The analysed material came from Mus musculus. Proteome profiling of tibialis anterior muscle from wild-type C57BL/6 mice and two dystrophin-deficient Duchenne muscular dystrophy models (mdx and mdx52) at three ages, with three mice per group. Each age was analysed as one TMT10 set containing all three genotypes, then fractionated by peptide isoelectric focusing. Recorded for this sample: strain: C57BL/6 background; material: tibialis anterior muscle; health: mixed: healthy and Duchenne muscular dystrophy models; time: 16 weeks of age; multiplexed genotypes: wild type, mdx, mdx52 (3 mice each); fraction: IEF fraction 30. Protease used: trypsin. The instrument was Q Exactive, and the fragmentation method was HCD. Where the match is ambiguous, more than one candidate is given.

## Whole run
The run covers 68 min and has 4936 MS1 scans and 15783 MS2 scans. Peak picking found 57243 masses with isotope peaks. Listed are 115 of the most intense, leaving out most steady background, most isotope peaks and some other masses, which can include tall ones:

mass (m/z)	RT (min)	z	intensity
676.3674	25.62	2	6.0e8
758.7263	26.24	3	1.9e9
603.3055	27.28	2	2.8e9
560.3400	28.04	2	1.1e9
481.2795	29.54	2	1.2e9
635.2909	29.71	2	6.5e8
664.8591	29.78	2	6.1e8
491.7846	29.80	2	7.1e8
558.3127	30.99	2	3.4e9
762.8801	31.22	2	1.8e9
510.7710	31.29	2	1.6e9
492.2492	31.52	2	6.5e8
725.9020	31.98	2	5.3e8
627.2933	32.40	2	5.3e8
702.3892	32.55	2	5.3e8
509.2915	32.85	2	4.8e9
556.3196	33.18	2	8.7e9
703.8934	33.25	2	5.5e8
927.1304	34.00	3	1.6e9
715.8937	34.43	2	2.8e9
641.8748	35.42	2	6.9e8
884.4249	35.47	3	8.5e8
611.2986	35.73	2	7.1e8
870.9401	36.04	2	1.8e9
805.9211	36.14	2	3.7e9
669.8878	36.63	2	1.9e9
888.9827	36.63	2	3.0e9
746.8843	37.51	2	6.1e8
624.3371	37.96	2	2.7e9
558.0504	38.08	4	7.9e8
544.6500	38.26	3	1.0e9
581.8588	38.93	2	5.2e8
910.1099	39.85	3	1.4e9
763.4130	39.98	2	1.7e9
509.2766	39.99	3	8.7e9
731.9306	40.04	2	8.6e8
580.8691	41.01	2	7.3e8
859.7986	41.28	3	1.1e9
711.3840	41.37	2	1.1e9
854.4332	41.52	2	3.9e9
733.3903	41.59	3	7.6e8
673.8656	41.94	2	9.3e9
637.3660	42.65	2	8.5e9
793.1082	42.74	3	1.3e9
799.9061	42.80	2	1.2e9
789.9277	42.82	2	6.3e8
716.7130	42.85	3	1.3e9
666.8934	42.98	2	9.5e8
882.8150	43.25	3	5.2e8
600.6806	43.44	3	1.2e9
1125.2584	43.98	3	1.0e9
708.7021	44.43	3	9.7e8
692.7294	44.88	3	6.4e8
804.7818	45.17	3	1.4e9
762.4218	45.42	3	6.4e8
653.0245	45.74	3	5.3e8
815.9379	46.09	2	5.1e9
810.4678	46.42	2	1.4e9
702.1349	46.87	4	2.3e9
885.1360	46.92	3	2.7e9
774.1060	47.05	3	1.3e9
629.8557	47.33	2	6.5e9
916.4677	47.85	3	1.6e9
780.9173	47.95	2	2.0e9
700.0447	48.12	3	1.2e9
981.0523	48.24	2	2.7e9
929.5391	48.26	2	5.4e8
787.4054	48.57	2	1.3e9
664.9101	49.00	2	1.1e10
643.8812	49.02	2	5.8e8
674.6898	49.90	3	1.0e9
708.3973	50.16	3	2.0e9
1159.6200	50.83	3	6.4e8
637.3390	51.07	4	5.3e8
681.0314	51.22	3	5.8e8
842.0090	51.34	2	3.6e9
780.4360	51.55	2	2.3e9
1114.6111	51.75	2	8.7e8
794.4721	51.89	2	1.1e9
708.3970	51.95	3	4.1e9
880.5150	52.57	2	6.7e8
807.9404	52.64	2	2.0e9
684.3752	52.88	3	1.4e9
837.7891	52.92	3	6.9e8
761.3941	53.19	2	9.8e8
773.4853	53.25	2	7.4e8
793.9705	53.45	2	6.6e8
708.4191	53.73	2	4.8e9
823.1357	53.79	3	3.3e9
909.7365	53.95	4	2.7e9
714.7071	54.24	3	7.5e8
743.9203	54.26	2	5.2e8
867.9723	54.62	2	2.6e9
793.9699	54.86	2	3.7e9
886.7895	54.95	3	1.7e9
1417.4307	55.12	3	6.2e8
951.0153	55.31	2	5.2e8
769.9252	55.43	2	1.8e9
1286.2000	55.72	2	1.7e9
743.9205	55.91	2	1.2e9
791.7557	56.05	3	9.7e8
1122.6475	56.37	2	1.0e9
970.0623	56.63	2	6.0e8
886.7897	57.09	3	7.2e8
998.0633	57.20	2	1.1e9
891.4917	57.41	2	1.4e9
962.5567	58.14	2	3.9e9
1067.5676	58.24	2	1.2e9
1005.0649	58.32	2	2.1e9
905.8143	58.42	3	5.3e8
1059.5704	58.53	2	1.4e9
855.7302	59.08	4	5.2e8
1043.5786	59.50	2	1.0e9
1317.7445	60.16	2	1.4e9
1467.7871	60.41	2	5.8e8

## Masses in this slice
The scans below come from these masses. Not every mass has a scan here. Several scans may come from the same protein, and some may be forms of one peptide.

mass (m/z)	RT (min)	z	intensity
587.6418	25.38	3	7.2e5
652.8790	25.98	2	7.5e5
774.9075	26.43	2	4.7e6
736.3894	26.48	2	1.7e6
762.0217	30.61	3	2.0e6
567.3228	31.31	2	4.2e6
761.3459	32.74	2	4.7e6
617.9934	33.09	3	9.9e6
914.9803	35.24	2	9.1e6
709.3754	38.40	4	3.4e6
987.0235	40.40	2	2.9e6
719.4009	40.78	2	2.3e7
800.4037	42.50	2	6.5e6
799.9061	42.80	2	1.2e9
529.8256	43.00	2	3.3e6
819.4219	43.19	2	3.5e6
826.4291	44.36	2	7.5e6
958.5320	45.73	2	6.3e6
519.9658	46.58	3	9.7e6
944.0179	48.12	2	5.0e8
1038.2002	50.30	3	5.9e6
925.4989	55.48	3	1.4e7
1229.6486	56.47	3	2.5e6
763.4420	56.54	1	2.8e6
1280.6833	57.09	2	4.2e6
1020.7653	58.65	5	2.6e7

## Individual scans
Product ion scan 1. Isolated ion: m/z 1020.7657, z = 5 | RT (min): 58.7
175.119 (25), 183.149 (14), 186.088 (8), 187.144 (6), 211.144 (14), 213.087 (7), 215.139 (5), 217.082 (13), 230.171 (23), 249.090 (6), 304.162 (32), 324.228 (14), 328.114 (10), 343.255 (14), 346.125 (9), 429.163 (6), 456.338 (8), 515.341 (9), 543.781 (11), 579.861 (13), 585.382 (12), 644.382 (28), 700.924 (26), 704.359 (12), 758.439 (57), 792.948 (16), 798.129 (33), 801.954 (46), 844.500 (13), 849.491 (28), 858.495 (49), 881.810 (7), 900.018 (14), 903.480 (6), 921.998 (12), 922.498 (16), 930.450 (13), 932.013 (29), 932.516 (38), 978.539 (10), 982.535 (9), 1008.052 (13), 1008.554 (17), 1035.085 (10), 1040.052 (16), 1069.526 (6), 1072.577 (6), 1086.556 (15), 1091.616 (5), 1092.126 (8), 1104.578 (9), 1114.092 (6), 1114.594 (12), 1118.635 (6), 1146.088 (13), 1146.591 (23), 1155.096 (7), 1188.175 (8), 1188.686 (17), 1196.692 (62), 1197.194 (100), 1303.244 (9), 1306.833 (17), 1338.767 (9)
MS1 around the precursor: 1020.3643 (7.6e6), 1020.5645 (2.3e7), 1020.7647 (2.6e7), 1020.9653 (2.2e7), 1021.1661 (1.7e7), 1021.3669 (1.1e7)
What each peak is: 175.119: y1 +R, 304.162: y2 +E, 704.359: y6, 930.450: y8 +PE, 1086.556: y9 +R, 543.781: y9^2, 921.998: y14^2, 978.539: y15^2 +L, 1035.085: y16^2 +I, 1091.616: y17^2 +L, 1196.692: y19^2 +PI, 798.129: y19^3, 1303.244: y21^2 +NV, 1338.767: y22^2 +A, 343.255: b1 +[+229.1629]-L, 456.338: b2 +L, 585.382: b3 +E, 515.341: b5^2 +SK[+229.1629], 579.861: b6^2 +E, 644.382: b7^2 +E, 700.924: b8^2 +L, 758.439: b9^2 +D, 801.954: b10^2 +S, 858.495: b11^2 +L, 932.013: b12^2 +M[+15.9949], 982.535: b13^2 +T, 1040.052: b14^2 +D, 1104.578: b15^2 +E, 1155.096: b16^2 +T, 1069.526: y9-NH3, 1188.175: y19-NH3^2, 792.948: b10-H2O^2, 849.491: b11-H2O^2, 1146.088: b16-H2O^2, 1146.591: b16-NH3^2, 183.149: int PI-CO, 186.088: int AN, 187.144: int TI-CO, 211.144: int PI, 215.139: int TI, 217.082: int ES, 249.090: int M[+15.9949]T, 324.228: int PIL, 328.114: int TDE-H2O, 346.125: int TDE, 230.171: tag ion, 922.498: y14^2 M+1, 932.516: b12^2 M+1, 1092.126: y17^2 M+1, 1188.686: y19-NH3^2 M+1, 1197.194: y19^2 M+1
Possible sequences:
1) [+229.1629]-LLESK[+229.1629]EELDSLM[+15.9949]TDETIANVPILILGNK[+229.1629]IDRPEAISEER via the M+2 peak [near certain]
From: Small COPII coat GTPase SAR1B (Sar1b, Q9CQC9)

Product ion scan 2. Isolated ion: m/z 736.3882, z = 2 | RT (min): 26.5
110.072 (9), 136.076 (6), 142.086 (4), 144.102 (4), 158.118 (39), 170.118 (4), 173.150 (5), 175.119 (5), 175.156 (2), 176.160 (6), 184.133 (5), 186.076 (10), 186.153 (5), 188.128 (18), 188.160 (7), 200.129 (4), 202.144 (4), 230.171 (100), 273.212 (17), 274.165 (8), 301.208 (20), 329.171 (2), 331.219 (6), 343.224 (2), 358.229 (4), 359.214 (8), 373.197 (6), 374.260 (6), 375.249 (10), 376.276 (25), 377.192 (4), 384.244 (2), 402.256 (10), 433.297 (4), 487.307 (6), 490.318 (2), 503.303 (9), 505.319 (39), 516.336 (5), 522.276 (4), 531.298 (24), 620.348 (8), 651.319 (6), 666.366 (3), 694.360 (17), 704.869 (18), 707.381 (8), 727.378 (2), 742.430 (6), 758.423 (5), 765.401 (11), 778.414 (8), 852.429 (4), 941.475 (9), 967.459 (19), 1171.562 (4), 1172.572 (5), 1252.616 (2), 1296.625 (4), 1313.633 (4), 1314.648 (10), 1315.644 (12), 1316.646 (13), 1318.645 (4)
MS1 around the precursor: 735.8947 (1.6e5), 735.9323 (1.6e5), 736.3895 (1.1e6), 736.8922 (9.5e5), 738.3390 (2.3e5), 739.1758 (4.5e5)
What each peak is: 376.276: y1 +K[+229.1629], 505.319: y2 +Q[+0.9840], 620.348: y3 +D, 707.381: y4 +S, 778.414: y5 +A, 941.475: y6 +Y, 1171.562: y8 +TE, 301.208: b1 +[+229.1629]-A, 402.256: b2 +T, 531.298: b3 +E, 694.360: b4 +Y, 765.401: b5 +A, 852.429: b6 +S, 967.459: b7 +D, 487.307: y2-H2O, 384.244: b2-H2O, 273.212: a1, 374.260: a2, 503.303: a3, 666.366: a4, 727.378: prec-H2O^2, 136.076: imm. Y, 230.171: tag ion, 1172.572: y8 M+1
Possible sequences:
1) [+229.1629]-ATEYASDQ[+0.9840]K[+229.1629] [near certain]
From: Nebulin (Neb, A0A571BF58)

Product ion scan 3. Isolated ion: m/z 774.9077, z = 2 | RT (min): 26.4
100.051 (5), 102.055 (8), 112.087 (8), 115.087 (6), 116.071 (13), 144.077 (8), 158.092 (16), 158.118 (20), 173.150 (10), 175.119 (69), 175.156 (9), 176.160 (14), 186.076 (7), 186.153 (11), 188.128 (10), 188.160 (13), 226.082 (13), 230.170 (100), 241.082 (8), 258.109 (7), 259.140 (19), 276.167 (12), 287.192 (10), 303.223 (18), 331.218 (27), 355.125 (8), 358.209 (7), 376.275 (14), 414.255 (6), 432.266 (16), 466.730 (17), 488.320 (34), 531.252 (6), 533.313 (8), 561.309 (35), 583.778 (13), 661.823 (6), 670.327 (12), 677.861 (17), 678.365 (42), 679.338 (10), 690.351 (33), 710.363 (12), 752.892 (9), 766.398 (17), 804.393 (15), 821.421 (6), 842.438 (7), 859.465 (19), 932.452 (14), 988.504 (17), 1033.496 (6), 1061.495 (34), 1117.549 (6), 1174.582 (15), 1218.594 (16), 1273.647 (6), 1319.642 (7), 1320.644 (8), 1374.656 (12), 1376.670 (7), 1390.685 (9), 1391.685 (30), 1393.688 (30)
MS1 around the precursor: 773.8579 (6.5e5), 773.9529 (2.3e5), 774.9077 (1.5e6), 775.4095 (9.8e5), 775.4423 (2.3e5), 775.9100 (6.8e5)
What each peak is: 175.119: y1 +R, 276.167: y2 +T, 488.320: y4 +LV, 859.465: y7 +NQE, 988.504: y8 +E, 1117.549: y9 +E, 1218.594: y10 +T, 331.218: b1 +[+229.1629]-T, 432.266: b2 +T, 561.309: b3 +E, 690.351: b4 +E, 804.393: b5 +N, 932.452: b6 +Q, 1061.495: b7 +E, 1174.582: b8 +L, 1273.647: b9 +V, 158.092: y1-NH3, 259.140: y2-NH3, 358.209: y3-NH3, 842.438: y7-NH3, 414.255: b2-H2O, 303.223: a1, 533.313: a3, 1033.496: a7, 766.398: prec-NH3^2, 258.109: int QE, 102.055: imm. E, 112.087: imm. R-NH3, 230.170: tag ion
Possible sequences:
1) [+229.1629]-TTEENQELVTR [near certain]
From: Autophagy-related protein 16-1 (Atg16l1, Q8C0J2)

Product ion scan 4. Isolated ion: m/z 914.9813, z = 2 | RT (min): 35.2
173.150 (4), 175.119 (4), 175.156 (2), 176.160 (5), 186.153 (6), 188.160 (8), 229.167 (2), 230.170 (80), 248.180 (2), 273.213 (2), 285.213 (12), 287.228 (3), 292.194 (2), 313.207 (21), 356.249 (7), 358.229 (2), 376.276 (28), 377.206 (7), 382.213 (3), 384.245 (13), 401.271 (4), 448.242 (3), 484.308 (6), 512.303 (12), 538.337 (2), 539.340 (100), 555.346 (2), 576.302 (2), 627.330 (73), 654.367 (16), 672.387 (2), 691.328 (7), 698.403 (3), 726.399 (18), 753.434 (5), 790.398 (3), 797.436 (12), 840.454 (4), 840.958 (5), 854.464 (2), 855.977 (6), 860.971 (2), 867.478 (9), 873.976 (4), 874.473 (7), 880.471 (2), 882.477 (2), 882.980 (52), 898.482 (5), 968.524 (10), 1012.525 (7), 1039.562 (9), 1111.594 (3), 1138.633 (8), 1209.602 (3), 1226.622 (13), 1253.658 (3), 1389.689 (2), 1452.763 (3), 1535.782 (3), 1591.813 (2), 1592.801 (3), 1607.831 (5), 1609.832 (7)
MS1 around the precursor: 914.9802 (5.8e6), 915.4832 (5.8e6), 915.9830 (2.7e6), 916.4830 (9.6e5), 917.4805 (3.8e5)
What each peak is: 376.276: y1 +K[+229.1629], 539.340: y2 +Y, 654.367: y3 +N[+0.9840], 753.434: y4 +V, 867.478: y5 +N, 968.524: y6 +T, 1039.562: y7 +A, 1138.633: y8 +V, 1253.658: y9 +D, 627.330: y9^2, 1452.763: y11 +AQ, 377.206: b1 +[+229.1629]-M[+15.9949], 448.242: b2 +A, 576.302: b3 +Q, 691.328: b4 +D, 790.398: b5 +V, 384.245: b2-CH4SO, 512.303: b3-CH4SO, 726.399: b5-CH4SO, 797.436: b6-CH4SO, 898.482: b7-CH4SO, 1012.525: b8-CH4SO, 1111.594: b9-CH4SO, 1226.622: b10-CH4SO, 1389.689: b11-CH4SO, 882.980: prec-CH4SO^2, 230.170: tag ion
Possible sequences:
1) [+229.1629]-M[+15.9949]AQDVATNVN[+0.9840]YK[+229.1629] [near certain]
From: Nebulin (Neb, A0A571BF58)

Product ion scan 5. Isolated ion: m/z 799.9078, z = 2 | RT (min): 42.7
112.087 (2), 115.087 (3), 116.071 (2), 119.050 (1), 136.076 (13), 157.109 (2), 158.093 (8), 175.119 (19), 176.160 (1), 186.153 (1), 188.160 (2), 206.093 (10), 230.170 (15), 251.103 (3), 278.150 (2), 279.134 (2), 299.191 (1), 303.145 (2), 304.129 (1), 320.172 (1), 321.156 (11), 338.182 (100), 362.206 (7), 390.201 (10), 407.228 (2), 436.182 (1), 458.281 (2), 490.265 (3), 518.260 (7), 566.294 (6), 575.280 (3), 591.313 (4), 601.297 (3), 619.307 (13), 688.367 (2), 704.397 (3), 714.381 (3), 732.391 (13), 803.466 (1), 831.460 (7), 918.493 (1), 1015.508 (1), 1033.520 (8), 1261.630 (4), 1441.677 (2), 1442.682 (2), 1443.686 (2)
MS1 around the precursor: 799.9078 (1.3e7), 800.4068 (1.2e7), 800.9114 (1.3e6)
What each peak is: 175.119: y1 +R, 338.182: y2 +Y, 566.294: y4 +ID, 390.201: b1 +[+229.1629]-C[+57.0215], 518.260: b2 +Q, 619.307: b3 +T, 732.391: b4 +L, 831.460: b5 +V, 918.493: b6 +S, 1033.520: b7 +D, 1261.630: b9 +ID, 157.109: y1-H2O, 158.093: y1-NH3, 320.172: y2-H2O, 321.156: y2-NH3, 436.182: y3-NH3, 601.297: b3-H2O, 714.381: b4-H2O, 1015.508: b7-H2O, 362.206: a1, 490.265: a2, 591.313: a3, 704.397: a4, 803.466: a5, 112.087: imm. R-NH3, 136.076: imm. Y, 230.170: tag ion
Possible sequences:
1) [+229.1629]-C[+57.0215]QTLVSDIDYR [near certain]
From: Nebulin (Neb, A0A571BF58)

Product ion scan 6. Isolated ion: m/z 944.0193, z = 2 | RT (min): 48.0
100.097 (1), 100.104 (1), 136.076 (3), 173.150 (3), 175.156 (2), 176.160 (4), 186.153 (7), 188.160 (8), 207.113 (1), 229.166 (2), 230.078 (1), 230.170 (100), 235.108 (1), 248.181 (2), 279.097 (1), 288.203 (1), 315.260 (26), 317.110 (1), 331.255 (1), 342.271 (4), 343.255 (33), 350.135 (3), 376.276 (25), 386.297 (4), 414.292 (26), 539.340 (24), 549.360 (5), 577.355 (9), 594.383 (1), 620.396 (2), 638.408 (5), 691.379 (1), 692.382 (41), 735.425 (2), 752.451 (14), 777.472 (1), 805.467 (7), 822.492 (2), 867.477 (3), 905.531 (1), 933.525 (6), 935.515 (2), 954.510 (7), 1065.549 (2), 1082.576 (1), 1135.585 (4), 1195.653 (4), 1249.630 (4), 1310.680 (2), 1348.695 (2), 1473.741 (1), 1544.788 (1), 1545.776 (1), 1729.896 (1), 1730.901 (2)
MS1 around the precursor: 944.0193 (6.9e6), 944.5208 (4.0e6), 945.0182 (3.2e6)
What each peak is: 376.276: y1 +K[+229.1629], 539.340: y2 +Y, 638.408: y3 +V, 752.451: y4 +N, 867.477: y5 +D, 954.510: y6 +S, 1082.576: y7 +Q, 1195.653: y8 +L, 1310.680: y9 +D, 1473.741: y10 +Y, 1544.788: y11 +A, 343.255: b1 +[+229.1629]-I, 414.292: b2 +A, 577.355: b3 +Y, 692.382: b4 +D, 805.467: b5 +L, 933.525: b6 +Q, 1135.585: b8 +SD, 1249.630: b9 +N, 1348.695: b10 +V, 620.396: y3-H2O, 735.425: y4-NH3, 1065.549: y7-NH3, 315.260: a1, 386.297: a2, 549.360: a3, 777.472: a5, 905.531: a6, 207.113: int AY-CO, 230.078: int DN, 235.108: int AY, 279.097: int YD, 317.110: int SDN, 350.135: int AYD, 136.076: imm. Y, 230.170: tag ion
Possible sequences:
1) [+229.1629]-IAYDLQSDNVYK[+229.1629] [near certain]
From: Nebulin (Neb, A0A571BF58)

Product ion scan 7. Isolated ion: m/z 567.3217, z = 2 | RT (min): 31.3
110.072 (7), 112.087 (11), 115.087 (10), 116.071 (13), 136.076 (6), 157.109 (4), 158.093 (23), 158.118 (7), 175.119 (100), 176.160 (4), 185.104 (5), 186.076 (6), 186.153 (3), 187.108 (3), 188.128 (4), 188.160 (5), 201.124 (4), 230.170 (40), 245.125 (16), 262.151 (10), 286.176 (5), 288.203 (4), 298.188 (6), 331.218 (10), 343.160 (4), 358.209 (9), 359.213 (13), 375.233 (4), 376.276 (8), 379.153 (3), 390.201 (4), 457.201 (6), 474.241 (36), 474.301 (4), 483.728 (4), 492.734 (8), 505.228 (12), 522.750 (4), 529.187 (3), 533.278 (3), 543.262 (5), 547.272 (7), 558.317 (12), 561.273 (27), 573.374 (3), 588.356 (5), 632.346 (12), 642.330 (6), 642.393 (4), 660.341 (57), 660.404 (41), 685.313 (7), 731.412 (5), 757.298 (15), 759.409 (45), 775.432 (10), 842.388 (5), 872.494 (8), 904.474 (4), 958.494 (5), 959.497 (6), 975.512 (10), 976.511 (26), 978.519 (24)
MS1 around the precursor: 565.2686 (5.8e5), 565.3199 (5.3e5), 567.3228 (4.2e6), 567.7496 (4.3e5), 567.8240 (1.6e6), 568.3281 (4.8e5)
What each peak is: 175.119: y1 +R, 262.151: y2 +S, 375.233: y3 +L, 474.301: y4 +V, 573.374: y5 +V, 660.404: y6 +S, 775.432: y7 +D, 359.213: b1 +[+229.1629]-E, 474.241: b2 +D, 561.273: b3 +S, 660.341: b4 +V, 759.409: b5 +V, 872.494: b6 +L, 157.109: y1-H2O, 158.093: y1-NH3, 245.125: y2-NH3, 358.209: y3-NH3, 642.393: y6-H2O, 543.262: b3-H2O, 642.330: b4-H2O, 331.218: a1, 533.278: a3, 632.346: a4, 731.412: a5, 558.317: prec-H2O^2, 187.108: int SV, 201.124: int LS, 286.176: int SVV, 112.087: imm. R-NH3, 230.170: tag ion
Possible sequences:
1) [+229.1629]-EDSVVLSR [near certain]
From: Up-regulator of cell proliferation (Urgcp, Q5NCI0)

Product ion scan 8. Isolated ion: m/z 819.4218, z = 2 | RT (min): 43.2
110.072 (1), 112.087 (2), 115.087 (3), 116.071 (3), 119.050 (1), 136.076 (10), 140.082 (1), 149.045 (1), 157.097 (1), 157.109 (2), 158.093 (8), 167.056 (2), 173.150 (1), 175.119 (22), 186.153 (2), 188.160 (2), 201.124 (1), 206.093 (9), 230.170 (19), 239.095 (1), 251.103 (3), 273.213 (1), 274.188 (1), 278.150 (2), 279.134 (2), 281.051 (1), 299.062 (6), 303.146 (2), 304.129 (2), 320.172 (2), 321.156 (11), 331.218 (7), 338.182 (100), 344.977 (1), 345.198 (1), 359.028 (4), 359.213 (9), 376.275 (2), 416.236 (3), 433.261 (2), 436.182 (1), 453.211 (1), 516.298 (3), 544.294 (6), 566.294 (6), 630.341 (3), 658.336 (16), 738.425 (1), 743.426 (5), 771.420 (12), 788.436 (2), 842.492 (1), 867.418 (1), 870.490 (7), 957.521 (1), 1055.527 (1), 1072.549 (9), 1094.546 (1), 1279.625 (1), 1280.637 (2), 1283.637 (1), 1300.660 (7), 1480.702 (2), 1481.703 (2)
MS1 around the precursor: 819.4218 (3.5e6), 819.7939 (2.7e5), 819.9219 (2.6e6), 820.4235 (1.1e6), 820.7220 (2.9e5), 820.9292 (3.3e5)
What each peak is: 175.119: y1 +R, 338.182: y2 +Y, 453.211: y3 +D, 566.294: y4 +I, 867.418: y7 +VSD, 1094.546: y9 +NL, 1279.625: y11 +GQ, 359.213: b1 +[+229.1629]-E, 416.236: b2 +G, 544.294: b3 +Q, 658.336: b4 +N, 771.420: b5 +L, 870.490: b6 +V, 957.521: b7 +S, 1072.549: b8 +D, 1300.660: b10 +ID, 157.109: y1-H2O, 158.093: y1-NH3, 320.172: y2-H2O, 321.156: y2-NH3, 436.182: y3-NH3, 1055.527: b8-NH3, 1283.637: b10-NH3, 331.218: a1, 516.298: a3, 630.341: a4, 743.426: a5, 842.492: a6, 112.087: imm. R-NH3, 136.076: imm. Y, 230.170: tag ion, 1280.637: y11 M+1
Possible sequences:
1) [+229.1629]-EGQNLVSDIDYR [near certain]
From: Nebulin (Neb, A0A571BF58)

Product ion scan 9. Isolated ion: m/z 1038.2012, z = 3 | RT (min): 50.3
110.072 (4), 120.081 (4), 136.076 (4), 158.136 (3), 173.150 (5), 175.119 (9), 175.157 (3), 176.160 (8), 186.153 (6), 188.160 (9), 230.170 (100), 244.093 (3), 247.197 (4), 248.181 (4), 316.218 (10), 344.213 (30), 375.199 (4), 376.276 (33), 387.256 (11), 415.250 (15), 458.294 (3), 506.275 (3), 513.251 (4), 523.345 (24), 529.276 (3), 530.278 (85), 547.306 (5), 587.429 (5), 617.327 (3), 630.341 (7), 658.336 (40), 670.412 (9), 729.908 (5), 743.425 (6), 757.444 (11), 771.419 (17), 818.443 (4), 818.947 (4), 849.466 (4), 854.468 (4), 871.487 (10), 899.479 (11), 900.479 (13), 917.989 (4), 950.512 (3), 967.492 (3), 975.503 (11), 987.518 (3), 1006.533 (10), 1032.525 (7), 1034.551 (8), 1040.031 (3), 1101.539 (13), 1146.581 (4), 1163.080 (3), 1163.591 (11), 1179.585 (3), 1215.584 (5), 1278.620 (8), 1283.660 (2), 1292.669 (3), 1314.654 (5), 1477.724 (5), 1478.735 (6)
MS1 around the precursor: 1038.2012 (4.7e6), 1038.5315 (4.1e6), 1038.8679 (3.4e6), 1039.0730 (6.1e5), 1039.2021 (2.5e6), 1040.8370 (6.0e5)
What each peak is: 376.276: y1 +K[+229.1629], 523.345: y2 +F, 670.412: y3 +F, 757.444: y4 +S, 871.487: y5 +N, 1034.551: y6 +Y, 1163.591: y7 +E, 1278.620: y8 +D, 818.443: y9^2 +K[+229.1629], 1006.533: y12^2 +NVY, 344.213: b1 +[+229.1629]-N, 415.250: b2 +A, 530.278: b3 +N[+0.9840], 658.336: b4 +Q, 771.419: b5 +I, 899.479: b6 +Q, 1101.539: b8 +SD, 1215.584: b9 +N, 1314.654: b10 +V, 1477.724: b11 +Y, 917.989: b12^2 +K[+229.1629], 975.503: b13^2 +D, 1040.031: b14^2 +E, 854.468: y5-NH3, 1163.080: y15-NH3^2, 513.251: b3-NH3, 316.218: a1, 387.256: a2, 630.341: a4, 743.425: a5, 1032.525: prec-NH3^3, 244.093: int N[+0.9840]Q, 120.081: imm. F, 136.076: imm. Y, 230.170: tag ion, 818.947: y9^2 M+1, 900.479: b6 M+1, 1478.735: b11 M+1
Possible sequences:
1) [+229.1629]-NAN[+0.9840]QIQSDNVYK[+229.1629]DEYNSFFK[+229.1629] [near certain]
From: Nebulin (Neb, A0A571BF58)

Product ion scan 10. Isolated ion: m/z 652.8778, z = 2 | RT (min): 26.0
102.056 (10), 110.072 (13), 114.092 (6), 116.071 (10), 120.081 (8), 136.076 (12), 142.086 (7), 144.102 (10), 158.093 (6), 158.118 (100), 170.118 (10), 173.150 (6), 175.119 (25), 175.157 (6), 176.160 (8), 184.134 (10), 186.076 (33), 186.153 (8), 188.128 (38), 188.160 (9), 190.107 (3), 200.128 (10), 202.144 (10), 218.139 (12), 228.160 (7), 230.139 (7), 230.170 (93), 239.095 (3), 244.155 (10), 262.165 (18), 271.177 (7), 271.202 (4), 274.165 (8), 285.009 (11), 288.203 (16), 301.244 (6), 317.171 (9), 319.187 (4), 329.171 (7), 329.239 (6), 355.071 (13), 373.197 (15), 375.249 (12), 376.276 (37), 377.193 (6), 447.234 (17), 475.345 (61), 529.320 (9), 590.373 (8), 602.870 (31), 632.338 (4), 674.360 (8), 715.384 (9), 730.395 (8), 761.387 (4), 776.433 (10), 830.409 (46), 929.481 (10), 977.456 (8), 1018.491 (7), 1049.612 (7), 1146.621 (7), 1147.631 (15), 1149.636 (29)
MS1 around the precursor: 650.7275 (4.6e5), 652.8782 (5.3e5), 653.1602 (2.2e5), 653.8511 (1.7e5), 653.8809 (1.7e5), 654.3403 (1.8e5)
What each peak is: 376.276: y1 +K[+229.1629], 475.345: y2 +V, 590.373: y3 +D, 776.433: y5 +GE, 529.320: b2 +[+229.1629]-AK[+100.0160], 715.384: b4 +GE, 830.409: b5 +D, 929.481: b6 +V, 102.056: imm. E, 230.170: tag ion
Possible sequences:
1) [+229.1629]-AK[+100.0160]GEDVK[+229.1629] [very likely]
From: Nebulin (Neb, A0A571BF58)

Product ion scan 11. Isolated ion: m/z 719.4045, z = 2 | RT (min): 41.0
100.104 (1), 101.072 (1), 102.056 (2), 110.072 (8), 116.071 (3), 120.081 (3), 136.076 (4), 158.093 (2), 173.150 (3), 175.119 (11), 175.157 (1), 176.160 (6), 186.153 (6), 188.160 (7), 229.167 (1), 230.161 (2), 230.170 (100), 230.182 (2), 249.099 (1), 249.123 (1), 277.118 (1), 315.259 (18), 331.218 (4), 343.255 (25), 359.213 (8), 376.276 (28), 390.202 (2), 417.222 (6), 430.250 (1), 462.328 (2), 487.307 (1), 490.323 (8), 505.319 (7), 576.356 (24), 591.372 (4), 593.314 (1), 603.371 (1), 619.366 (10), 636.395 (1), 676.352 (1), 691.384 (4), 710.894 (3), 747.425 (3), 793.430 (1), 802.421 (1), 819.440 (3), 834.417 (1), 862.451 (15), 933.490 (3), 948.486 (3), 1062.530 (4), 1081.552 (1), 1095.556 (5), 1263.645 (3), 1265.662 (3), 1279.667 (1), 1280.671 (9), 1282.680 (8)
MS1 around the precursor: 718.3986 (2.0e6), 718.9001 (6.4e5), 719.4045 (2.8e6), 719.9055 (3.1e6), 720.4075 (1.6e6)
What each peak is: 376.276: y1 +K[+229.1629], 505.319: y2 +E, 576.356: y3 +A, 691.384: y4 +D, 819.440: y5 +Q, 948.486: y6 +E, 1095.556: y7 +F, 343.255: b1 +[+229.1629]-L, 490.323: b2 +F, 619.366: b3 +E, 747.425: b4 +Q, 862.451: b5 +D, 933.490: b6 +A, 1062.530: b7 +E, 487.307: y2-H2O, 802.421: y5-NH3, 315.259: a1, 462.328: a2, 591.372: a3, 710.894: prec-NH3^2, 249.123: int FE-CO, 277.118: int FE, 101.072: imm. Q, 102.056: imm. E, 120.081: imm. F, 230.170: tag ion
Possible sequences:
1) [+229.1629]-LFEQDAEK[+229.1629] [near certain]
From: Triple functional domain protein (Trio, Q0KL02) (or a close relative)

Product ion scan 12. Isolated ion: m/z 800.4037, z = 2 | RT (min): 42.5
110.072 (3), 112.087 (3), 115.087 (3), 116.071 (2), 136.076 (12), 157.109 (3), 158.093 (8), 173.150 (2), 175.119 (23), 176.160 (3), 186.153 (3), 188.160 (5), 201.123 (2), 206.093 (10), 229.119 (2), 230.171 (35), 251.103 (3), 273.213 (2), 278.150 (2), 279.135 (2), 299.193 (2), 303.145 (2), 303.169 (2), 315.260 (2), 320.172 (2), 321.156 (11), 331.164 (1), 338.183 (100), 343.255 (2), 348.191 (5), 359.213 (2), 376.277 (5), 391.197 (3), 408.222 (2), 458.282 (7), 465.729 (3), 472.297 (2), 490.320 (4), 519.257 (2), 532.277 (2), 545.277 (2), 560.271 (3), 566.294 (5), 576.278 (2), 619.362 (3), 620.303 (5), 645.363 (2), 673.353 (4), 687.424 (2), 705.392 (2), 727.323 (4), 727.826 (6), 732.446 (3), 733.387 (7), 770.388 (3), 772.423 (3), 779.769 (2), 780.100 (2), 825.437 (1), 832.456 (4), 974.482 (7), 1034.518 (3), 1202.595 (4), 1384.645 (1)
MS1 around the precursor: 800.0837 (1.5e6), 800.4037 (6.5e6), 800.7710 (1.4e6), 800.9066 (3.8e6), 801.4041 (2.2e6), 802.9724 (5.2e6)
Relative to scan 5, this peptide measures about 0.99 Da heavier. Recurring here: that scan's y1, y2 and y4. Shifted by that mass: that scan's b2 to 519.257, b3 to 620.303, b4 to 733.387, b5 to 832.456, b7 to 1034.518.
What each peak is: 175.119: y1 +R, 338.183: y2 +Y, 566.294: y4 +ID, 519.257: b2 +[+229.1629]-C[+57.0215]Q[+0.9840], 620.303: b3 +T, 733.387: b4 +L, 832.456: b5 +V, 1034.518: b7 +SD, 158.093: y1-NH3, 321.156: y2-NH3, 532.277: y9-H2O^2, 705.392: a4, 112.087: imm. R-NH3, 136.076: imm. Y
Possible sequences:
1) [+229.1629]-C[+57.0215]Q[+0.9840]TLVSDIDYR [very likely]
From: Nebulin (Neb, A0A571BF58)

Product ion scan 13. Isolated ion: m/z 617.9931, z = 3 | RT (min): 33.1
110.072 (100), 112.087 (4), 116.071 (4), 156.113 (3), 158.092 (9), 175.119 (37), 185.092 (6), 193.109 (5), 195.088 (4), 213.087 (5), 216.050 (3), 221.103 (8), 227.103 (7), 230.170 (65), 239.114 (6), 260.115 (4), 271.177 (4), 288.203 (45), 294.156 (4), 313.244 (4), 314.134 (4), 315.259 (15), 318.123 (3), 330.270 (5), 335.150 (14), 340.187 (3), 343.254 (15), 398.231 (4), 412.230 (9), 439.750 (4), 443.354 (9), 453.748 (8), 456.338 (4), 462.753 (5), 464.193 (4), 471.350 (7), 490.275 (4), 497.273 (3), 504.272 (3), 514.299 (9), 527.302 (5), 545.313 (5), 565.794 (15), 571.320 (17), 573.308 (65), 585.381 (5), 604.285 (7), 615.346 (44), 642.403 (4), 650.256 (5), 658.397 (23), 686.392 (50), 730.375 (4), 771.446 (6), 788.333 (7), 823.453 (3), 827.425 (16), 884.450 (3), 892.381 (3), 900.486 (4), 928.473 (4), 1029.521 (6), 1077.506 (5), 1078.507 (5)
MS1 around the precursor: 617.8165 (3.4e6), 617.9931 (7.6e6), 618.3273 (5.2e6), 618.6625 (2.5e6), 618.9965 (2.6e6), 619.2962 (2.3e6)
What each peak is: 175.119: y1 +R, 288.203: y2 +I, 514.299: y4 +PE, 615.346: y5 +T, 730.375: y6 +D, 827.425: y7 +P, 928.473: y8 +T, 1029.521: y9 +T, 573.308: b2 +[+229.1629]-DK[+100.0160], 686.392: b3 +I, 823.453: b4 +H, 412.230: b4^2, 462.753: b5^2 +T, 158.092: y1-NH3, 271.177: y2-NH3, 497.273: y4-NH3, 453.748: b5-H2O^2, 504.272: b6-H2O^2, 545.313: a2, 658.397: a3, 185.092: int PD-CO, 213.087: int PD, 221.103: int HT-H2O, 227.103: int PE, 239.114: int HT, 314.134: int TPD, 340.187: int PEI, 110.072: imm. H, 112.087: imm. R-NH3, 230.170: tag ion
Possible sequences:
1) [+229.1629]-DK[+100.0160]IHTTPDTPEIR [very likely]
From: Nebulin (Neb, A0A571BF58)

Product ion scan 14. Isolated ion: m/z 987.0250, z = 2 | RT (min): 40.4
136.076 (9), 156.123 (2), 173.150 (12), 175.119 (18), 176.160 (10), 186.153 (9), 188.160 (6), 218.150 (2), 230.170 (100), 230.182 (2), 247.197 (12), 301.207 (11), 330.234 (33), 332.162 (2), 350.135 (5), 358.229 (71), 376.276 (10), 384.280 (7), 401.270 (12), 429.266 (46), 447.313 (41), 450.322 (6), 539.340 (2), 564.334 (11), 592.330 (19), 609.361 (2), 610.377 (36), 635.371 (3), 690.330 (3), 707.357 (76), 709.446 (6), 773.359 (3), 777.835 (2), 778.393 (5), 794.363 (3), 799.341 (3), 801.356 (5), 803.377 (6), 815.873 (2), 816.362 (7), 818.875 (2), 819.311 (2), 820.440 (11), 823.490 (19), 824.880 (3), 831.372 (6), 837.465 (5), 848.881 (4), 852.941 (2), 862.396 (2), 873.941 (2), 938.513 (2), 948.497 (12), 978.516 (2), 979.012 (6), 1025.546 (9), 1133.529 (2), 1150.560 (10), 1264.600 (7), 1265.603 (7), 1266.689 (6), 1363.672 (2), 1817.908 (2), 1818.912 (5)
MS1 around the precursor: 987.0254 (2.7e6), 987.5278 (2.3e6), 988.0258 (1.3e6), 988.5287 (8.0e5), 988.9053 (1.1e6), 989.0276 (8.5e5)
What each peak is: 447.313: y2 +K[+229.1629]A, 610.377: y3 +Y, 709.446: y4 +V, 823.490: y5 +N, 938.513: y6 +D, 1025.546: y7 +S, 1266.689: y9 +LQ, 358.229: b1 +[+229.1629]-Q, 429.266: b2 +A, 592.330: b3 +Y, 707.357: b4 +D, 820.440: b5 +L, 948.497: b6 +Q, 1150.560: b8 +SD, 1264.600: b9 +N, 1363.672: b10 +V, 690.330: b4-NH3, 1133.529: b8-NH3, 330.234: a1, 401.270: a2, 564.334: a3, 978.516: prec-NH3^2, 350.135: int AYD, 136.076: imm. Y, 230.170: tag ion, 1265.603: b9 M+1
Possible sequences:
1) [+229.1629]-QAYDLQSDNVYK[+229.1629]A [near certain]
From: Nebulin (Neb, A0A571BF58)

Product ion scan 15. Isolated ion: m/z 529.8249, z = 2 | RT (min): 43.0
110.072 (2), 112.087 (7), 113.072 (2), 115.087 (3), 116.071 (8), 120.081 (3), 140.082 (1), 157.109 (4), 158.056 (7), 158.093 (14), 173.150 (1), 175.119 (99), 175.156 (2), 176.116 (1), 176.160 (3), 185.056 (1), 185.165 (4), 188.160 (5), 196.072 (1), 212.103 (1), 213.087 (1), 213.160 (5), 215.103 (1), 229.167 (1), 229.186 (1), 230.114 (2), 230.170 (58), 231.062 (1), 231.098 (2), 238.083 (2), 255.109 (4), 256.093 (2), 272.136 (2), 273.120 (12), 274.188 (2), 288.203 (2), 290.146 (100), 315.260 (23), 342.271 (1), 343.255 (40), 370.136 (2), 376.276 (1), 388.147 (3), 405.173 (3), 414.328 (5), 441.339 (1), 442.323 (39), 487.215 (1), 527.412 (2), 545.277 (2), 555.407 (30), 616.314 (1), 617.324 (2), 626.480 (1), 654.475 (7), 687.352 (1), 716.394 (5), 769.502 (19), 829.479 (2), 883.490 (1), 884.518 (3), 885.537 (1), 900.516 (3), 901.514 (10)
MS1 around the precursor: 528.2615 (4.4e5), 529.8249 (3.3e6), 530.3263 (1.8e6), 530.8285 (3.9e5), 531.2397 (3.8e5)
What each peak is: 175.119: y1 +R, 290.146: y2 +D, 405.173: y3 +D, 617.324: y5 +LV, 716.394: y6 +V, 343.255: b1 +[+229.1629]-I, 442.323: b2 +V, 555.407: b3 +L, 654.475: b4 +V, 769.502: b5 +D, 157.109: y1-H2O, 158.093: y1-NH3, 272.136: y2-H2O, 273.120: y2-NH3, 388.147: y3-NH3, 487.215: y4-NH3, 315.260: a1, 414.328: a2, 527.412: a3, 626.480: a4, 185.165: int VL-CO, 213.160: int VL, 215.103: int VD, 231.062: int DD, 112.087: imm. R-NH3, 230.170: tag ion
Possible sequences:
1) [+229.1629]-IVLVDDR [near certain]
From: Phosphoribosylformylglycinamidine synthase (Pfas, Q5SUR0)

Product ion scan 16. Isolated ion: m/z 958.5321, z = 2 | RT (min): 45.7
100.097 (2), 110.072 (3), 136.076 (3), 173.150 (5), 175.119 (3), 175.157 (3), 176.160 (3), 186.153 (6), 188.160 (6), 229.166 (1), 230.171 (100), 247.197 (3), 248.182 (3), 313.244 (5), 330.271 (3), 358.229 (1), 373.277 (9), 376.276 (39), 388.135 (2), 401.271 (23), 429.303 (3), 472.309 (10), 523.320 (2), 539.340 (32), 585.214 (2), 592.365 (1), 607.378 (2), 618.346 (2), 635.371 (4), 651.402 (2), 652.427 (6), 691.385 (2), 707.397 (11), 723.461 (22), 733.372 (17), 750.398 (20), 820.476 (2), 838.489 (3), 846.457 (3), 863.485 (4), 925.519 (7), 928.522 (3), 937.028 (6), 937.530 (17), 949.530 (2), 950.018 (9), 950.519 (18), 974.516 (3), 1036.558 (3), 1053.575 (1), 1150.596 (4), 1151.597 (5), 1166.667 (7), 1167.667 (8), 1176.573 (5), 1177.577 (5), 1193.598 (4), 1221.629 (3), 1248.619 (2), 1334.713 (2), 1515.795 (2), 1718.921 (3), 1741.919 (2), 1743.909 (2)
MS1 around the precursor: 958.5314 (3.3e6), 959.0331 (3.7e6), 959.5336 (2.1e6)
What each peak is: 376.276: y1 +K[+229.1629], 539.340: y2 +Y, 652.427: y3 +L, 429.303: b2 +K[+229.1629]A, 592.365: b3 +Y, 707.397: b4 +D, 820.476: b5 +L, 1150.596: b8 +QSD, 863.485: y5-H2O, 950.519: y6-H2O, 330.271: a1, 949.530: prec-H2O^2, 950.018: prec-NH3^2, 136.076: imm. Y, 230.171: tag ion, 1151.597: b8 M+1
Possible sequences:
1) K[+229.1629]AYDLQSDNLYK[+229.1629] [likely]
2) [+229.1629]-KAYDLQSDNLYK[+229.1629] [long shot]
Too few site-determining ions to place the modification firmly.
From: Nebulin (Neb, A0A571BF58)

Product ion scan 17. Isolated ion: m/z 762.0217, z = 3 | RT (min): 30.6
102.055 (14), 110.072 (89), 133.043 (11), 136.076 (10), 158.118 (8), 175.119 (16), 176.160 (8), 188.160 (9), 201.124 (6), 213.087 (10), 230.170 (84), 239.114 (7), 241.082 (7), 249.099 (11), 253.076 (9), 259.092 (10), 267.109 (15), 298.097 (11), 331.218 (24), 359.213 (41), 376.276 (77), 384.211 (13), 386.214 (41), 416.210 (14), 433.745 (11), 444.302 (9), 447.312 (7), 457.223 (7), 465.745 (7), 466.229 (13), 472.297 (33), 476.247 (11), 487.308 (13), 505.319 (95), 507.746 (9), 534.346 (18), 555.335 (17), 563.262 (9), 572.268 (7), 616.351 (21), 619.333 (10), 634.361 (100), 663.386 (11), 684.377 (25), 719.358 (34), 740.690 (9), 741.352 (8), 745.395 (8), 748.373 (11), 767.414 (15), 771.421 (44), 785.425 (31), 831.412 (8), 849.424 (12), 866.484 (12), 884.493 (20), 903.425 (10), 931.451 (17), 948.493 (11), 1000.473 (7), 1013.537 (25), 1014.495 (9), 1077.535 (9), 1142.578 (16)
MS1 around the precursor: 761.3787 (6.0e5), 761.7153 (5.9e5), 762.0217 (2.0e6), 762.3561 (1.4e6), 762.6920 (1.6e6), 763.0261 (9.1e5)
What each peak is: 376.276: y1 +K[+229.1629], 505.319: y2 +E, 634.361: y3 +E, 771.421: y4 +H, 386.214: y4^2, 931.451: y5 +C[+57.0215], 466.229: y5^2, 359.213: b1 +[+229.1629]-E, 472.297: b2 +L, 619.333: b3 +M[+15.9949], 748.373: b4 +E, 849.424: b5 +T, 948.493: b6 +V, 1077.535: b7 +E, 487.308: y2-H2O, 616.351: y3-H2O, 457.223: y5-H2O^2, 1014.495: y6-CH4SO, 555.335: b3-CH4SO, 684.377: b4-CH4SO, 785.425: b5-CH4SO, 831.412: b5-H2O, 884.493: b6-CH4SO, 1013.537: b7-CH4SO, 1142.578: b8-CH4SO, 331.218: a1, 444.302: a2, 740.690: prec-CH4SO^3, 201.124: int TV, 239.114: int HE-CO, 241.082: int EE-H2O, 249.099: int HE-H2O, 259.092: int EE, 267.109: int HE, 298.097: int C[+57.0215]H, 102.055: imm. E, 110.072: imm. H, 133.043: imm. C(cam), 230.170: tag ion
Possible sequences:
1) [+229.1629]-ELM[+15.9949]ETVEEM[+15.9949]C[+57.0215]HEEK[+229.1629] [near certain]
From: Fibronectin type III and SPRY domain-containing protein 2 (Fsd2, Q8BZ52)

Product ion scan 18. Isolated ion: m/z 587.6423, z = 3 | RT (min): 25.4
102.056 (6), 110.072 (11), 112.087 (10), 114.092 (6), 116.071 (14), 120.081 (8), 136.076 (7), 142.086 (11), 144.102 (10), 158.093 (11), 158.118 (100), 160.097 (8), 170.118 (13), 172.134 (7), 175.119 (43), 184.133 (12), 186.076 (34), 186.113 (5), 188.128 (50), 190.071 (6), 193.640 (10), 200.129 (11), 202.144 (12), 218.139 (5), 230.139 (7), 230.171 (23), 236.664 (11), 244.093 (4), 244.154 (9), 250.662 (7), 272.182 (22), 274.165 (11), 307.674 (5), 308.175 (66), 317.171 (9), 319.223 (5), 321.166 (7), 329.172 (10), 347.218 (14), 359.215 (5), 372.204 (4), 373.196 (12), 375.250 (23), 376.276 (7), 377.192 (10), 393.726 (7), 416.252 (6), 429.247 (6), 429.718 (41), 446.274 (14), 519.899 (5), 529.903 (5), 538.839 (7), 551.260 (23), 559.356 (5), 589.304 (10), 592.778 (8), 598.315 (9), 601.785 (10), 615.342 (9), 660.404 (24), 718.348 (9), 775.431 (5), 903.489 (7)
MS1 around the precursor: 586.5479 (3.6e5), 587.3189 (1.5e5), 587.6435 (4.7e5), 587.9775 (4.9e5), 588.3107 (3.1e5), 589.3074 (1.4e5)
What each peak is: 175.119: y1 +R, 446.274: y4 +TGL, 559.356: y5 +I, 660.404: y6 +T, 775.431: y7 +D, 903.489: y8 +Q, 193.640: b1^2 +[+229.1629]-R, 250.662: b2^2 +N, 615.342: b3 +D, 308.175: b3^2, 372.204: b4^2 +Q, 429.718: b5^2 +D, 551.260: b7^2 +QD, 601.785: b8^2 +T, 158.093: y1-NH3, 429.247: y4-NH3, 598.315: b3-NH3, 592.778: b8-H2O^2, 112.087: imm. R-NH3, 230.171: tag ion
Possible sequences:
1) [+229.1629]-RNDQDQDTITGLR [near certain]
From: Nebulin (Neb, A0A571BF58)

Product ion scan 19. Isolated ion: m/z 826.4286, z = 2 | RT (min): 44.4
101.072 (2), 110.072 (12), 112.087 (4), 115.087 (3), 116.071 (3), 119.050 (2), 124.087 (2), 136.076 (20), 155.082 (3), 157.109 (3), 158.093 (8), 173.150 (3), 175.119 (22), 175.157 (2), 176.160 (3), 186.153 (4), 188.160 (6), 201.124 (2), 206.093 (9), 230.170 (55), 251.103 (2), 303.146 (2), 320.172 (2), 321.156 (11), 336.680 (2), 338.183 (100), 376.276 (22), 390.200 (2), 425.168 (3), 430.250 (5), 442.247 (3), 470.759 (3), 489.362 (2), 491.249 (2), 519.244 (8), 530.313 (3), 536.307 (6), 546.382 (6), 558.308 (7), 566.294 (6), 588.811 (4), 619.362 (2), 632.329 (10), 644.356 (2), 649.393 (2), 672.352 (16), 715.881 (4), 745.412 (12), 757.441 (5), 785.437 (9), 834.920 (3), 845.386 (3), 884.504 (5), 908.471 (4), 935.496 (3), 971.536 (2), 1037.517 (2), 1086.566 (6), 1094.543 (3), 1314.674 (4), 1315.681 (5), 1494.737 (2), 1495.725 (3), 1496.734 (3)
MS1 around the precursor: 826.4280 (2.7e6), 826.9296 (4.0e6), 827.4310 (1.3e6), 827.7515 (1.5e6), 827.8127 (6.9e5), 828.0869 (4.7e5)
Relative to scan 8, the neutral mass is about 14.01 Da heavier. The peaks in common include scan 8's y1, y2, y4 and y9. Shifted by that mass: that scan's b2 to 430.250, b3 to 558.308, b4 to 672.352, b5 to 785.437, b6 to 884.504.
What each peak is: 175.119: y1 +R, 338.183: y2 +Y, 566.294: y4 +ID, 1094.543: y9, 430.250: b2 +[+229.1629]-E[+14.0157]G, 558.308: b3 +Q, 672.352: b4 +N, 785.437: b5 +L, 884.504: b6 +V, 971.536: b7 +S, 1086.566: b8 +D, 1314.674: b10 +ID, 157.109: y1-H2O, 158.093: y1-NH3, 320.172: y2-H2O, 321.156: y2-NH3, 530.313: a3, 644.356: a4, 757.441: a5, 101.072: imm. Q, 112.087: imm. R-NH3, 136.076: imm. Y, 230.170: tag ion, 1315.681: b10 M+1
Possible sequences:
1) [+229.1629]-E[+14.0157]GQNLVSDIDYR [very likely]
From: Nebulin (Neb, A0A571BF58)

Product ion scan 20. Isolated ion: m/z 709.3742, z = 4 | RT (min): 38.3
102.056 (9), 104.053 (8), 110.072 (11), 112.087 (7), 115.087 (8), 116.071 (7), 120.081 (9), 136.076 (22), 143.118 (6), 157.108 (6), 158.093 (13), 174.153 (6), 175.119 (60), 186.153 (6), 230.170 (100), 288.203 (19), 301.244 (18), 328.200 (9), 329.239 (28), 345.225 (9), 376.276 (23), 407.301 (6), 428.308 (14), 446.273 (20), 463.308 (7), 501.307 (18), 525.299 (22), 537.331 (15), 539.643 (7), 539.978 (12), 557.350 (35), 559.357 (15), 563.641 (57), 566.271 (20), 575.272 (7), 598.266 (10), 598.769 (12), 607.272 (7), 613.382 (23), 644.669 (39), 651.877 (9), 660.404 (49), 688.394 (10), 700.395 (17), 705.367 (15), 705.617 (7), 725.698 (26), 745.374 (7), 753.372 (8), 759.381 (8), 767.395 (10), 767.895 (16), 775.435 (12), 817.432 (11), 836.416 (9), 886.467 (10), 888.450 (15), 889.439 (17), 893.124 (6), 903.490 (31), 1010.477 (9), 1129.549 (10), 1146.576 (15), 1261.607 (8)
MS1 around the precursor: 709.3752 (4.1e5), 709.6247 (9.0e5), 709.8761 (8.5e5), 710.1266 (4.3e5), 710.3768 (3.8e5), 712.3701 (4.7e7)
Relative to scan 18, the neutral mass is about 1073.56 Da heavier. The peaks in common include scan 18's y1, y4, y5, y6, y7 and y8.
What each peak is: 175.119: y1 +R, 288.203: y2 +L, 345.225: y3 +G, 446.273: y4 +T, 559.357: y5 +I, 660.404: y6 +T, 775.435: y7 +D, 903.490: y8 +Q, 1146.576: y10 +QD, 1261.607: y11 +D, 329.239: b1 +[+229.1629]-V, 428.308: b2 +V, 557.350: b3 +E, 688.394: b4 +M, 817.432: b5 +E, 651.877: b7^2 +QK[+229.1629], 525.299: b9^3 +RN[+0.9840], 563.641: b10^3 +D, 644.669: b12^3 +QD, 725.698: b14^3 +QD, 759.381: b15^3 +T, 157.108: y1-H2O, 158.093: y1-NH3, 328.200: y3-NH3, 886.467: y8-NH3, 1129.549: y10-NH3, 301.244: a1, 102.056: imm. E, 104.053: imm. M, 112.087: imm. R-NH3, 230.170: tag ion
Possible sequences:
1) [+229.1629]-VVEMEQK[+229.1629]RN[+0.9840]DQDQDTITGLR [very likely]
2) [+229.1629]-VVEMEQ[+0.9840]K[+229.1629]RNDQDQDTITGLR [long shot]
Too few site-determining ions to place the modification firmly.
From: Nebulin (Neb, A0A571BF58)

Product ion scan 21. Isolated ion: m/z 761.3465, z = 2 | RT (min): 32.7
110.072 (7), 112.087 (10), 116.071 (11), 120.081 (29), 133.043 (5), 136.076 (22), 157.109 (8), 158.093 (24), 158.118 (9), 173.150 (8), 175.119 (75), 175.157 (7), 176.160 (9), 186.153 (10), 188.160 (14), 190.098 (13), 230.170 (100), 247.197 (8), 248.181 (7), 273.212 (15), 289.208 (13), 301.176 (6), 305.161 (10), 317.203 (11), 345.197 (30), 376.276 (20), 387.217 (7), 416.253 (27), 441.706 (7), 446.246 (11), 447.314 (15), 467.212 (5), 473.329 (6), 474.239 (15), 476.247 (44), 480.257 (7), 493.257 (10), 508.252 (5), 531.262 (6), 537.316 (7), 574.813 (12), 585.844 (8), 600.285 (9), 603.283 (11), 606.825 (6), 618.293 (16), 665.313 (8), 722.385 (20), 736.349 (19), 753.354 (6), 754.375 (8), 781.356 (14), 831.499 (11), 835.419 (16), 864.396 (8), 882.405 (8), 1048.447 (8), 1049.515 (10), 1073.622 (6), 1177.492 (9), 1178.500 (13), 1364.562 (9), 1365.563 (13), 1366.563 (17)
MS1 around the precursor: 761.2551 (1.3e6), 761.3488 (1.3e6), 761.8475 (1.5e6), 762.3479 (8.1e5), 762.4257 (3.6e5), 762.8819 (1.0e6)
What each peak is: 175.119: y1 +R, 480.257: y4 +SAF, 1048.447: y9, 1177.492: y10 +E, 345.197: b1 +[+229.1629]-D, 474.239: b2 +E, 531.262: b3 +G, 618.293: b4 +S, 781.356: b5 +Y, 882.405: b6 +T, 157.109: y1-H2O, 158.093: y1-NH3, 305.161: y2-NH3, 600.285: b4-H2O, 864.396: b6-H2O, 317.203: a1, 446.246: a2, 112.087: imm. R-NH3, 120.081: imm. F, 133.043: imm. C(cam), 136.076: imm. Y, 230.170: tag ion, 1178.500: y10 M+1
Possible sequences:
1) [+229.1629]-DEGSYTC[+57.0215]SAFR [near certain]
From: Papilin (Papln, Q9EPX2)

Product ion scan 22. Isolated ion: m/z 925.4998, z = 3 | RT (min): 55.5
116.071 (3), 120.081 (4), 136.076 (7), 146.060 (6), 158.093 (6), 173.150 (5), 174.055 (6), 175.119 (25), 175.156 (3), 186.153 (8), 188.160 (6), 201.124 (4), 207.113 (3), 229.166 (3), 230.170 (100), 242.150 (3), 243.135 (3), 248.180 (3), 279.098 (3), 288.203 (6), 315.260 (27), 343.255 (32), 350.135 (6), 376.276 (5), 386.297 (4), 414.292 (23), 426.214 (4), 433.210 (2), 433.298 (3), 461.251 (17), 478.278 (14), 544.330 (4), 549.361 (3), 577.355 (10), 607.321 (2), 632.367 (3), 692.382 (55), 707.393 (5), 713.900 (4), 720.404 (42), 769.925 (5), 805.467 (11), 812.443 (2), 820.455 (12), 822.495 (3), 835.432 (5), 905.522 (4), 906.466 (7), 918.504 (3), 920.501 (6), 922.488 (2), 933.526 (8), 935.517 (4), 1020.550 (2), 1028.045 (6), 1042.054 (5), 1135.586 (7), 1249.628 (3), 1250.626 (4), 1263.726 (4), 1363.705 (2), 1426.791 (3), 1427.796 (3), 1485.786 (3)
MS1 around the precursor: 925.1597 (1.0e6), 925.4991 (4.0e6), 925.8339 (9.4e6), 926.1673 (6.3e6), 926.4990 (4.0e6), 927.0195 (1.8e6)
Against scan 6, this peptide measures about 887.45 Da heavier. The peaks in common include that scan's b1, b2, b3, b4, b5, b6, b8 and b9. Shifted by that mass: that scan's y1 to 1263.726 (y8 here), y2 to 1426.791 (y9 here).
What each peak is: 175.119: y1 +R, 288.203: y2 +L, 478.278: y3 +W[+3.9949], 607.321: y4 +E, 720.404: y5 +L, 835.432: y6 +D, 906.466: y7 +A, 1263.726: y8 +K[+229.1629], 632.367: y8^2, 1426.791: y9 +Y, 713.900: y9^2, 820.455: y11^2 +NV, 1042.054: y15^2, 343.255: b1 +[+229.1629]-I, 414.292: b2 +A, 577.355: b3 +Y, 692.382: b4 +D, 805.467: b5 +L, 933.526: b6 +Q, 1020.550: b7 +S, 1135.586: b8 +D, 1249.628: b9 +N, 1028.045: b14^2, 158.093: y1-NH3, 461.251: y3-NH3, 315.260: a1, 386.297: a2, 549.361: a3, 242.150: int LQ, 243.135: int LE, 279.098: int YD, 350.135: int AYD, 433.210: int LEW[+3.9949], 544.330: int K[+229.1629]AD, 707.393: int YK[+229.1629]AD, 136.076: imm. Y, 230.170: tag ion, 1250.626: b9 M+1, 1427.796: y9 M+1
Possible sequences:
1) [+229.1629]-IAYDLQSDNVYK[+229.1629]ADLEW[+3.9949]LR [very likely]
From: Nebulin (Neb, A0A571BF58)

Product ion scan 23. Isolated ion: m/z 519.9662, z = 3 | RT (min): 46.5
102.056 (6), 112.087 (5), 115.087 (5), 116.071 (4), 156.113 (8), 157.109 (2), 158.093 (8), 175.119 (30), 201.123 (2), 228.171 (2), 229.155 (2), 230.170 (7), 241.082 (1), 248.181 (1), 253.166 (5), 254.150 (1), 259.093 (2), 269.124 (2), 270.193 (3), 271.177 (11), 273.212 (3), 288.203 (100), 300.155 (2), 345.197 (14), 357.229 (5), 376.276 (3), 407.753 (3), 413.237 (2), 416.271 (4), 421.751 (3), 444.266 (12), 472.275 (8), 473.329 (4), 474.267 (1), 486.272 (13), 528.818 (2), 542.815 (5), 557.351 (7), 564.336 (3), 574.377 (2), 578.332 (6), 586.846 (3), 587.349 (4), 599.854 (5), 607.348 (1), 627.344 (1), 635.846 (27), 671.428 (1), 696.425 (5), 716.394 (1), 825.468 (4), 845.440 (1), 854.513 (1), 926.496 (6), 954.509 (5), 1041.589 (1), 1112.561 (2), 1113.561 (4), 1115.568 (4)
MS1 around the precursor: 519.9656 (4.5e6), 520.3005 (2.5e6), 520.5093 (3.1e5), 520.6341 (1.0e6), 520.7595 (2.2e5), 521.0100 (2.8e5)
What each peak is: 175.119: y1 +R, 288.203: y2 +L, 474.267: y4 +AD, 587.349: y5 +L, 716.394: y6 +E, 845.440: y7 +E, 607.348: y10^2 +VLR, 345.197: b1 +[+229.1629]-D, 444.266: b2 +V, 557.351: b3 +L, 357.229: b4^2 +R, 421.751: b5^2 +E, 486.272: b6^2 +E, 542.815: b7^2 +L, 578.332: b8^2 +A, 635.846: b9^2 +D, 157.109: y1-H2O, 158.093: y1-NH3, 270.193: y2-H2O, 271.177: y2-NH3, 696.425: b4-NH3, 825.468: b5-NH3, 413.237: b5-NH3^2, 954.509: b6-NH3, 416.271: a2, 241.082: int EE-H2O, 259.093: int EE, 300.155: int LAD, 102.056: imm. E, 112.087: imm. R-NH3, 230.170: tag ion
Possible sequences:
1) [+229.1629]-DVLREELADLR [near certain]
From: Leucine-rich repeat flightless-interacting protein 2 (Lrrfip2, A0A668KLE1)

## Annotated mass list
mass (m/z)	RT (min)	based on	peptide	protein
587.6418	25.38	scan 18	[+229.1629]-RNDQDQDTITGLR	Neb
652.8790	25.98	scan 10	[+229.1629]-AK[+100.0160]GEDVK[+229.1629]	Neb
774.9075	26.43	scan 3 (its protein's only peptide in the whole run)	[+229.1629]-TTEENQELVTR	Atg16l1 (rests on one peptide)
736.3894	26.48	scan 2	[+229.1629]-ATEYASDQ[+0.9840]K[+229.1629]	Neb
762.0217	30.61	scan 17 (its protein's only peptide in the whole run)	[+229.1629]-ELM[+15.9949]ETVEEM[+15.9949]C[+57.0215]HEEK[+229.1629]	Fsd2 (rests on one peptide)
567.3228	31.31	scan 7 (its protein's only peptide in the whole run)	[+229.1629]-EDSVVLSR	Urgcp (rests on one peptide)
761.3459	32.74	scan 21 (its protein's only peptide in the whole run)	[+229.1629]-DEGSYTC[+57.0215]SAFR	Papln (rests on one peptide)
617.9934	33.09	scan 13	[+229.1629]-DK[+100.0160]IHTTPDTPEIR	Neb
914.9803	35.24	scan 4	[+229.1629]-M[+15.9949]AQDVATNVN[+0.9840]YK[+229.1629]	Neb
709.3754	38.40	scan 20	[+229.1629]-VVEMEQK[+229.1629]RN[+0.9840]DQDQDTITGLR (site uncertain)	Neb
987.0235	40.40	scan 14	[+229.1629]-QAYDLQSDNVYK[+229.1629]A	Neb
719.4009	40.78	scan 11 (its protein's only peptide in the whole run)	[+229.1629]-LFEQDAEK[+229.1629]	Trio (or a close relative) (rests on one peptide)
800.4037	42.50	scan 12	[+229.1629]-C[+57.0215]Q[+0.9840]TLVSDIDYR	Neb
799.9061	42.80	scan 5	[+229.1629]-C[+57.0215]QTLVSDIDYR	Neb
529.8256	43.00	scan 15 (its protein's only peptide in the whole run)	[+229.1629]-IVLVDDR	Pfas (rests on one peptide)
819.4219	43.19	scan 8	[+229.1629]-EGQNLVSDIDYR	Neb
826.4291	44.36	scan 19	[+229.1629]-E[+14.0157]GQNLVSDIDYR	Neb
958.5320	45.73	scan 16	K[+229.1629]AYDLQSDNLYK[+229.1629] (site uncertain)	Neb
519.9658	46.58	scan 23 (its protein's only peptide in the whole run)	[+229.1629]-DVLREELADLR	Lrrfip2 (rests on one peptide)
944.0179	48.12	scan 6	[+229.1629]-IAYDLQSDNVYK[+229.1629]	Neb
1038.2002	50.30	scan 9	[+229.1629]-NAN[+0.9840]QIQSDNVYK[+229.1629]DEYNSFFK[+229.1629]	Neb
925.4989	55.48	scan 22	[+229.1629]-IAYDLQSDNVYK[+229.1629]ADLEW[+3.9949]LR	Neb
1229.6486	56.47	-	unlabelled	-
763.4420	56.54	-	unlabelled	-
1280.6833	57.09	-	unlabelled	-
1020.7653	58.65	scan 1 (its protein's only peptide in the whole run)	[+229.1629]-LLESK[+229.1629]EELDSLM[+15.9949]TDETIANVPILILGNK[+229.1629]IDRPEAISEER via the M+2 peak	Sar1b (rests on one peptide)

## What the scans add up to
- Scans 2, 4, 5, 6, 8, 9, 10, 12, 13, 14, 16, 18, 19, 20 and 22: 13 peptides of Nebulin (Neb, A0A571BF58). These scans cover residues 1258-1264, 1390-1401, 1421-1440, 2190-2198, 2640-2652, 3612-3623, 4796-4806, 5037-5048, 5068-5086, 5754-5766 and 7332-7351 of its 7523 residues.